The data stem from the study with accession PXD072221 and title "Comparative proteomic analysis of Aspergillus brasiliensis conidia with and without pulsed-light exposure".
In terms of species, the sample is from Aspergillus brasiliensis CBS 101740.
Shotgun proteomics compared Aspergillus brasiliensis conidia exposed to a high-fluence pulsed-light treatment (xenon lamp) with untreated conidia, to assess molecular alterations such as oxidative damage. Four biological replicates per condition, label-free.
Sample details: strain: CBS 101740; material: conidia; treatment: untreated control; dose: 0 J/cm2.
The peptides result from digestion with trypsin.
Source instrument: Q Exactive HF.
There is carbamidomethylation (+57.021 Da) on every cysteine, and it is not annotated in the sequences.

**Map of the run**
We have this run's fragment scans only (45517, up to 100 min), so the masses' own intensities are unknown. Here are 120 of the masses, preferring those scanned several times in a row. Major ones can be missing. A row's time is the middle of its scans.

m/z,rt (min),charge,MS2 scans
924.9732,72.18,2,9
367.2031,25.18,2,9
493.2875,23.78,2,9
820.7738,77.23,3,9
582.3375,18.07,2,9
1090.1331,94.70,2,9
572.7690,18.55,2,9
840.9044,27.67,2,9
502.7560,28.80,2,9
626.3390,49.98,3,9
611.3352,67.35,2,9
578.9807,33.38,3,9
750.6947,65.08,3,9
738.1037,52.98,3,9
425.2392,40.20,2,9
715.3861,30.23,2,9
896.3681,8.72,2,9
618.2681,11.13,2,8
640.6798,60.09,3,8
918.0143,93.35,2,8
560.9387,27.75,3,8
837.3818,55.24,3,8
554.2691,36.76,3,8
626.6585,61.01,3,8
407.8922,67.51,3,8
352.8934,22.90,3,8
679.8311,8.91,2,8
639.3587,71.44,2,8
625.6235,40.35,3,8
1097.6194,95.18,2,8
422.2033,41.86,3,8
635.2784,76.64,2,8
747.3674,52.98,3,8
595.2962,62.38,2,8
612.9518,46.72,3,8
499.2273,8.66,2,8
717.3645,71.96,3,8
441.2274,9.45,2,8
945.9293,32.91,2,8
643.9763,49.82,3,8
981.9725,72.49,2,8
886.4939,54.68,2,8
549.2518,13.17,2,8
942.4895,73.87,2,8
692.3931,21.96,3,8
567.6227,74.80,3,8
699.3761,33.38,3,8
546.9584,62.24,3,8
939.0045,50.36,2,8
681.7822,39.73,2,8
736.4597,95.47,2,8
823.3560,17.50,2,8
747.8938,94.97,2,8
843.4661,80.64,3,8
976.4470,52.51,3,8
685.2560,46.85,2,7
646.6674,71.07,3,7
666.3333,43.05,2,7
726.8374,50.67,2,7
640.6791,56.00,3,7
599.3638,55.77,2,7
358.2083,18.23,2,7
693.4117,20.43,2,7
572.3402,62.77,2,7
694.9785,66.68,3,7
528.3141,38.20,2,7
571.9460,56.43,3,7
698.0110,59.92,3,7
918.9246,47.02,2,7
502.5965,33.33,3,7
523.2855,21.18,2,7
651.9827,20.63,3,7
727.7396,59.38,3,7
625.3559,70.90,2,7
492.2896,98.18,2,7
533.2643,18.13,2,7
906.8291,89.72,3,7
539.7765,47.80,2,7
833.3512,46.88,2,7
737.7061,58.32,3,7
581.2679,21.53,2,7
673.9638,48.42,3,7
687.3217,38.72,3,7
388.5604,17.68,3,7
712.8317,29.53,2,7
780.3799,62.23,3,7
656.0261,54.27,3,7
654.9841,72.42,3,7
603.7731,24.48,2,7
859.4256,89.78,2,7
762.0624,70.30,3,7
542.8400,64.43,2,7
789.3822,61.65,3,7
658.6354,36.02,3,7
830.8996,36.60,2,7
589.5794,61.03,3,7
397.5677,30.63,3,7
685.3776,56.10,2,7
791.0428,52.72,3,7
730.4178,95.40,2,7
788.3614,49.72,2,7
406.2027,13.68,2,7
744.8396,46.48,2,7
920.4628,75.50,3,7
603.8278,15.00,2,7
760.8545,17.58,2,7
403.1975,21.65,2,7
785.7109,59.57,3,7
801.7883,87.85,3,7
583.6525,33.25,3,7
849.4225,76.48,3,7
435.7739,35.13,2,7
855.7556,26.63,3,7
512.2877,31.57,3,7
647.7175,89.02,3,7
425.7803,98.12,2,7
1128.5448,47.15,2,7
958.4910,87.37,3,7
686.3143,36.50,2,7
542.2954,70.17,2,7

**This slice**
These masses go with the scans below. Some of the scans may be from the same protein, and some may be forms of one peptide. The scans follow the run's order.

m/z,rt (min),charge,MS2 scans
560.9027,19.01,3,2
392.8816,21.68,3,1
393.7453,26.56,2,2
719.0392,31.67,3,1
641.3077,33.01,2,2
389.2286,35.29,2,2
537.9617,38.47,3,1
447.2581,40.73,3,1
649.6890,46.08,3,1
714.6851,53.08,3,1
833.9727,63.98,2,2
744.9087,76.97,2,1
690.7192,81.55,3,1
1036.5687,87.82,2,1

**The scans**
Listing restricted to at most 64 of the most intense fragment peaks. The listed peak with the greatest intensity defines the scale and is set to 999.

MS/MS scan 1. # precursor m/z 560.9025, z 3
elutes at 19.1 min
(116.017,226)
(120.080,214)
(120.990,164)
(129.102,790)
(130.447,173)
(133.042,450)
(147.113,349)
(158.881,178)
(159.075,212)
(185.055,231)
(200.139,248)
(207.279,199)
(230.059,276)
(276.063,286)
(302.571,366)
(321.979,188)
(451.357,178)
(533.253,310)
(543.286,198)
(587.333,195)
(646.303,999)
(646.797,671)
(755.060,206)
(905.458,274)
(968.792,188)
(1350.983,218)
Annotation: 120.080 imm. F; 129.102 y1-H2O; 133.042 a1; 147.113 y1; 276.063 b2; 533.253 y8(2+); 646.303 y10(2+); 905.458 y7
Assignment: CDNPECPRPTCFK (confidence 0.90)
Protein: Eukaryotic translation initiation factor 2 subunit gamma (ASPBRDRAFT_66284, A0A1L9UHY7)

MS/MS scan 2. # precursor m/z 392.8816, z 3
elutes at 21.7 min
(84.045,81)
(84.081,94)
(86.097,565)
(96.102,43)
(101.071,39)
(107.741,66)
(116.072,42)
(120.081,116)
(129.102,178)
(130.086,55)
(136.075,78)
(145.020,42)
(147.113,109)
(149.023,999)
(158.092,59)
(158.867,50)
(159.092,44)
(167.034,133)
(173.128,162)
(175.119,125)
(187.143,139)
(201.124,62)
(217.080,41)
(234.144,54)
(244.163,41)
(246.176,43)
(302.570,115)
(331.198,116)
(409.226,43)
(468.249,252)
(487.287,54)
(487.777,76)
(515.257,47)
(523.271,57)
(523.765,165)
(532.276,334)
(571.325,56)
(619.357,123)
Annotation: 84.045 imm. Q-NH3; 86.097 imm. L/I; 101.071 imm. Q; 120.081 imm. F; 158.092 y1-NH3; 175.119 y1; 468.249 y7(2+); 523.271 y8-H2O(2+); 523.765 y8-NH3(2+); 532.276 y8(2+); 619.357 y5
Assignment: IQCRPIFSR (confidence 0.99)
Protein: Eukaryotic translation initiation factor 2 subunit gamma (ASPBRDRAFT_66284, A0A1L9UHY7)

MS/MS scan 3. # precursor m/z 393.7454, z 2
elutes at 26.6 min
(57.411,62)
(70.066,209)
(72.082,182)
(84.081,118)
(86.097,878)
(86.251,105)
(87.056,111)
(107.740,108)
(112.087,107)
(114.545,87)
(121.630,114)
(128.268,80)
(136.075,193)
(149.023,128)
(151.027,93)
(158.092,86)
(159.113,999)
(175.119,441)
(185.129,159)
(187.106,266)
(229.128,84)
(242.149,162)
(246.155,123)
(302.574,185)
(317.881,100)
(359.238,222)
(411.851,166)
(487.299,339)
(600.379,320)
Annotation: 72.082 imm. V; 86.097 imm. L/I; 112.087 imm. R-NH3; 158.092 y1-NH3; 159.113 a2; 175.119 y1; 185.129 int(IA); 187.106 b2; 229.128 y2-NH3; 242.149 int(IQ); 246.155 y2; 359.238 y3; 487.299 y4; 600.379 y5
Assignment: SVIQIAR (confidence 0.99)
Protein: glutamine--tRNA ligase (ASPBRDRAFT_46616, A0A1L9UA31)

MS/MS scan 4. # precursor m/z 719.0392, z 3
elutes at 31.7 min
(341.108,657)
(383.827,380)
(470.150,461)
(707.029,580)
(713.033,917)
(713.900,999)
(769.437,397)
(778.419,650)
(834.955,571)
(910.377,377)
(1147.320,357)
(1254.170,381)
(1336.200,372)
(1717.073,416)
Annotation: 341.108 b3-NH3; 470.150 b4-NH3; 713.033 precursor-H2O(3+); 713.900 y13(2+); 778.419 y14(2+); 834.955 y15(2+)
Assignment: QNDEIEIRPGLVTKDENGK (confidence 0.60)
Protein: Eukaryotic translation initiation factor 2 subunit gamma (ASPBRDRAFT_66284, A0A1L9UHY7), if the peptide is right

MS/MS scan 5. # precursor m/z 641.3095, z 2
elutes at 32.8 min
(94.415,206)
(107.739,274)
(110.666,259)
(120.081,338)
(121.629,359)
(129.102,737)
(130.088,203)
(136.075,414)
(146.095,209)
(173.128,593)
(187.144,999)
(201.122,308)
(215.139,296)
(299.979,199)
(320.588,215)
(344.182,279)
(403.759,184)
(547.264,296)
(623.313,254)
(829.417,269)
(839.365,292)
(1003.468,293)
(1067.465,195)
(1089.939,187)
Annotation: 136.075 imm. Y; 187.144 a2; 215.139 b2; 344.182 b3; 547.264 y4; 839.365 y6; 1067.465 y8
Assignment: TLEVYEPM[Oxidation]QR (confidence 0.90)
Protein: glutamine--tRNA ligase (ASPBRDRAFT_46616, A0A1L9UA31)

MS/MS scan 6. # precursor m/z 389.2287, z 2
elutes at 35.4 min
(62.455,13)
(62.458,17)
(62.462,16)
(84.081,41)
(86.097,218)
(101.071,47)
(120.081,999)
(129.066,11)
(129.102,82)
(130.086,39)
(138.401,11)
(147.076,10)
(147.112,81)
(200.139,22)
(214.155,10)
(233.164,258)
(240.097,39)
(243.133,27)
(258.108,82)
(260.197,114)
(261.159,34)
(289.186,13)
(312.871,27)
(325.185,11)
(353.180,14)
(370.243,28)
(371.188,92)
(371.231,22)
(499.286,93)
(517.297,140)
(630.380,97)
Annotation: 84.081 imm. K-NH3; 86.097 imm. L/I; 101.071 int(GA-CO); 120.081 imm. F; 129.066 int(GA); 129.102 y1-H2O; 130.086 y1-NH3; 147.112 y1; 233.164 a2; 243.133 int(IE); 261.159 b2; 371.231 y3-H2O; 499.286 y5-H2O; 517.297 y5; 630.380 y6
Assignment: FIGAIEK (confidence 0.50); or FIDAAIK (confidence 0.05)
The evidence is split between these peptides.

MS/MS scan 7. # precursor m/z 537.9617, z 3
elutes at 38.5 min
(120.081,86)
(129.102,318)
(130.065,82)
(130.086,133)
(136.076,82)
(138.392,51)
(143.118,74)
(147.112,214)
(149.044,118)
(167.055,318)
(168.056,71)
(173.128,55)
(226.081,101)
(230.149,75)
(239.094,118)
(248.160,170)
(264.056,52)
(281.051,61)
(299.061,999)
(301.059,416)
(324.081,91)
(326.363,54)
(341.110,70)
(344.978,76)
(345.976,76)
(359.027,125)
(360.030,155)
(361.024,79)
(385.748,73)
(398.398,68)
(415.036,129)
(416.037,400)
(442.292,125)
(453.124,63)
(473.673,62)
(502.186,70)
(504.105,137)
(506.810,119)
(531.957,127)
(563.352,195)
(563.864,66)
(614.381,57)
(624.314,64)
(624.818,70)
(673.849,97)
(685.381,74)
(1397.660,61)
Annotation: 129.102 y1-H2O; 130.086 y1-NH3; 147.112 y1; 226.081 b2-NH3; 230.149 y2-H2O; 248.160 y2; 341.110 b3-NH3; 385.748 y7(2+); 442.292 y8(2+); 506.810 y9(2+); 531.957 precursor-H2O(3+); 563.352 y10(2+); 614.381 y6; 624.314 b11-H2O(2+); 624.818 b11-NH3(2+); 673.849 b12-H2O(2+); 685.381 y12(2+)
Assignment: QNDEIEIRPGLVTK (confidence 0.99)
Protein: Eukaryotic translation initiation factor 2 subunit gamma (ASPBRDRAFT_66284, A0A1L9UHY7)

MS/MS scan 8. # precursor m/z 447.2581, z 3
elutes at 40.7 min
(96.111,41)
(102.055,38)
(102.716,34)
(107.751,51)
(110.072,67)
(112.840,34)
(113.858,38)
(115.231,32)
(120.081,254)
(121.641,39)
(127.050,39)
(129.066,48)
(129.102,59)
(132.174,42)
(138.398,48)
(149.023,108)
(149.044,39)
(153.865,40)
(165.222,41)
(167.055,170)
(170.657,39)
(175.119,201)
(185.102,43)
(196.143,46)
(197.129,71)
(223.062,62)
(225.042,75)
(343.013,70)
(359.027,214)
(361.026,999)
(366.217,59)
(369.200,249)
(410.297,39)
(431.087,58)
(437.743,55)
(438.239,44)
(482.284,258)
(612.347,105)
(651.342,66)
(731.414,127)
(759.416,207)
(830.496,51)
Annotation: 110.072 imm. H; 120.081 imm. F; 175.119 y1; 185.102 y3(2+); 369.200 y3; 482.284 y4; 612.347 b6; 759.416 b7
Assignment: ADRLVGFVLGHR (confidence 0.90)
Protein: Eukaryotic translation initiation factor 2 subunit gamma (ASPBRDRAFT_66284, A0A1L9UHY7)

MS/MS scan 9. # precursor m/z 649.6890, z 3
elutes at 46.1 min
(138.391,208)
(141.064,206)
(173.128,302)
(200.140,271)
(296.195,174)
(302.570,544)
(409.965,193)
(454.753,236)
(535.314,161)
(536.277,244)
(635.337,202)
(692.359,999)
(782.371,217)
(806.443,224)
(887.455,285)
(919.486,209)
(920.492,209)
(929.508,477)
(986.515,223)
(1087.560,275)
Annotation: 200.140 y2-H2O; 635.337 y7; 692.359 y8; 919.486 y10; 920.492 y10 M+1; 929.508 b8
Assignment: LTKNEVLMVNIGSTATGAK (confidence 0.60)
Protein: Eukaryotic translation initiation factor 2 subunit gamma (ASPBRDRAFT_66284, A0A1L9UHY7), if the peptide is right

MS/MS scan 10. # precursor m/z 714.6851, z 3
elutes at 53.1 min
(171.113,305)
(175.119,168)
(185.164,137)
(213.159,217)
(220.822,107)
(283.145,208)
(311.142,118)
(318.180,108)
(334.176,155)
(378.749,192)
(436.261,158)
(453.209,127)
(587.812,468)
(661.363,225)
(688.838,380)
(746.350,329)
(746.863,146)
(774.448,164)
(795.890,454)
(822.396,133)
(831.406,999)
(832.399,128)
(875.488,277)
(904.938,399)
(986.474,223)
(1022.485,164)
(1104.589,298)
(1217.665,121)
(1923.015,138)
Annotation: 171.113 b2; 175.119 y1; 185.164 int(VL-CO); 213.159 int(VL); 283.145 int(YF-CO); 311.142 int(YF); 318.180 int(FAV); 334.176 b3; 378.749 y6(2+); 436.261 y7(2+); 587.812 y10(2+); 688.838 y12(2+); 746.350 y13(2+); 795.890 y14(2+); 822.396 y15-H2O(2+); 831.406 y15(2+); 904.938 y16(2+); 986.474 y17(2+)
Assignment: VAYFAVDSDSTDDRVVLNR (confidence 0.99)
Protein: glutamine--tRNA ligase (ASPBRDRAFT_46616, A0A1L9UA31)

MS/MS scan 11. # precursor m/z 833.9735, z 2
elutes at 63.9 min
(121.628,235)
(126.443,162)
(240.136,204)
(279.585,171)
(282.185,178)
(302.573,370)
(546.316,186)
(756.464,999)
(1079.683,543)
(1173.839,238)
Annotation: 240.136 b3-H2O; 546.316 y5; 756.464 y7; 1079.683 y10
Assignment: GTVADGSPIIPISAQLK (confidence 0.60)
Protein: Eukaryotic translation initiation factor 2 subunit gamma (ASPBRDRAFT_66284, A0A1L9UHY7), if the peptide is right

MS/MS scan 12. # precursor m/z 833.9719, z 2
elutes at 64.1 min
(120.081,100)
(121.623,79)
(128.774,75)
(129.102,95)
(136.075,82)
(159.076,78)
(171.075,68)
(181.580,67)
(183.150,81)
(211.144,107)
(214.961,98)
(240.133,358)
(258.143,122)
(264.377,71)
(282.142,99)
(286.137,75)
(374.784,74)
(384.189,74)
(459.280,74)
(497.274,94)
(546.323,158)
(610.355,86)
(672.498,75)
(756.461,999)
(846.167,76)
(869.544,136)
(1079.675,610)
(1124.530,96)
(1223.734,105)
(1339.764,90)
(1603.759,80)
Annotation: 129.102 y1-H2O; 159.076 b2; 183.150 int(PI-CO); 211.144 int(PI); 240.133 b3-H2O; 258.143 b3; 286.137 int(VAD); 497.274 int(PISAQ); 546.323 y5; 610.355 int(PISAQL); 756.461 y7; 869.544 y8; 1079.675 y10; 1223.734 y12
Assignment: GTVADGSPIIPISAQLK (confidence 0.90)
Protein: Eukaryotic translation initiation factor 2 subunit gamma (ASPBRDRAFT_66284, A0A1L9UHY7)

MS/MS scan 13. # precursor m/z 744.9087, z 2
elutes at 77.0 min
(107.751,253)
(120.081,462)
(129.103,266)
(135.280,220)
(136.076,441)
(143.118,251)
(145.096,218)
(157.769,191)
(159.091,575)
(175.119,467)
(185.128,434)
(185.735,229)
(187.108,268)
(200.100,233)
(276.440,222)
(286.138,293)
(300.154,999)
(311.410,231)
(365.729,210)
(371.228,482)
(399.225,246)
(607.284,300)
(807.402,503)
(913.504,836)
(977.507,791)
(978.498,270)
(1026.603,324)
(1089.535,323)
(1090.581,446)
Annotation: 175.119 y1; 185.128 b2; 286.138 int(ADV); 300.154 b3; 371.228 a4; 399.225 b4; 607.284 y5; 807.402 y7; 913.504 y9-CH4SO; 977.507 y9; 1090.581 y10
Assignment: LADVLGLSLVGM[Oxidation]ER (confidence 0.99)
Protein: RmlD-like substrate binding domain-containing protein (ASPBRDRAFT_38094, A0A1L9UW25)

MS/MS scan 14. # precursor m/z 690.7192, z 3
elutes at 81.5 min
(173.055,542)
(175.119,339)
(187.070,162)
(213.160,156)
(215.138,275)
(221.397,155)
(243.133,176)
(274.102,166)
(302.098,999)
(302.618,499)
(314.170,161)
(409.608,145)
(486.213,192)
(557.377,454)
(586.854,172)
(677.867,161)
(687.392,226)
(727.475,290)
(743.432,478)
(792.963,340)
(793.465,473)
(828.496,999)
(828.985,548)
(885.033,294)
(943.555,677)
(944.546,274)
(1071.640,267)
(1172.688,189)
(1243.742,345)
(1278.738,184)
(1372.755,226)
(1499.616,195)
Annotation: 173.055 b2; 175.119 y1; 187.070 int(GE); 213.160 int(VL); 215.138 int(EL-CO); 243.133 int(EL); 274.102 a3; 302.098 b3; 314.170 int(ELA); 486.213 b5; 557.377 y5; 586.854 y11(2+); 727.475 y7; 743.432 y14(2+); 792.963 y15(2+); 793.465 y15(2+) M+1; 828.496 y16(2+); 885.033 y17(2+); 943.555 y9; 1071.640 y10; 1172.688 y11; 1243.742 y12; 1372.755 y13
Assignment: DGELAVLEATKDTGLGIVLR (confidence 0.99)
Protein: RmlD-like substrate binding domain-containing protein (ASPBRDRAFT_38094, A0A1L9UW25)

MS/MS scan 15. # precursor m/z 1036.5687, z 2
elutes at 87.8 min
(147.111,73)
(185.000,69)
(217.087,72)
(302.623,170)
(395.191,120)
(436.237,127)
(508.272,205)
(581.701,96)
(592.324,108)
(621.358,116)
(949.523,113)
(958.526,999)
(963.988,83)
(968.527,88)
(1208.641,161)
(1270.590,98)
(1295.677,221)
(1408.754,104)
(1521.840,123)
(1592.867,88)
Annotation: 147.111 y1; 395.191 int(PPEA); 436.237 y4; 508.272 int(PPEAI); 592.324 y6; 621.358 int(PPEAIL); 1208.641 y11; 1295.677 y12; 1408.754 y13; 1521.840 y14; 1592.867 y15
Assignment: GVPPEAILSFINELGVTTSK (confidence 0.90)
Protein: glutamine--tRNA ligase (ASPBRDRAFT_46616, A0A1L9UA31)

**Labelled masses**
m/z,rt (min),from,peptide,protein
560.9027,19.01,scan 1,CDNPECPRPTCFK,Eukaryotic translation initiation factor 2 subunit gamma (A0A1L9UHY7)
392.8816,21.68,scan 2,IQCRPIFSR,Eukaryotic translation initiation factor 2 subunit gamma (A0A1L9UHY7)
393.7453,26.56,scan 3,SVIQIAR,glutamine--tRNA ligase (A0A1L9UA31)
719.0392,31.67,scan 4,QNDEIEIRPGLVTKDENGK (uncertain),"Eukaryotic translation initiation factor 2 subunit gamma (A0A1L9UHY7), if the peptide is right"
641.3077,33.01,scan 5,TLEVYEPM[Oxidation]QR,glutamine--tRNA ligase (A0A1L9UA31)
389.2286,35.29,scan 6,FIGAIEK (uncertain),-
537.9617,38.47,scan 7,QNDEIEIRPGLVTK,Eukaryotic translation initiation factor 2 subunit gamma (A0A1L9UHY7)
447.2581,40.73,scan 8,ADRLVGFVLGHR,Eukaryotic translation initiation factor 2 subunit gamma (A0A1L9UHY7)
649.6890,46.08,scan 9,LTKNEVLMVNIGSTATGAK (uncertain),"Eukaryotic translation initiation factor 2 subunit gamma (A0A1L9UHY7), if the peptide is right"
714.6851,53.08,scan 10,VAYFAVDSDSTDDRVVLNR,glutamine--tRNA ligase (A0A1L9UA31)
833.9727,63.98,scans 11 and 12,GTVADGSPIIPISAQLK,Eukaryotic translation initiation factor 2 subunit gamma (A0A1L9UHY7)
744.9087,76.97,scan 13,LADVLGLSLVGM[Oxidation]ER,RmlD-like substrate binding domain-containing protein (A0A1L9UW25)
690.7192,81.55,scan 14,DGELAVLEATKDTGLGIVLR,RmlD-like substrate binding domain-containing protein (A0A1L9UW25)
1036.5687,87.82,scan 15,GVPPEAILSFINELGVTTSK,glutamine--tRNA ligase (A0A1L9UA31)

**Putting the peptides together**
- Scans 1, 2, 7, 8 and 12: 5 peptides of Eukaryotic translation initiation factor 2 subunit gamma (ASPBRDRAFT_66284, A0A1L9UHY7). These scans cover residues 135-147, 257-273, 334-347, 353-361 and 394-405 of its 513 residues. Scans 4, 9 and 11 may belong here too.
- Scans 3, 5, 10 and 15: 4 peptides of glutamine--tRNA ligase (ASPBRDRAFT_46616, A0A1L9UA31). These scans cover residues 307-316, 360-386 and 595-613 of its 625 residues.
- Scans 13 and 14: 2 peptides of RmlD-like substrate binding domain-containing protein (ASPBRDRAFT_38094, A0A1L9UW25). These scans cover residues 152-171 and 262-275 of its 324 residues.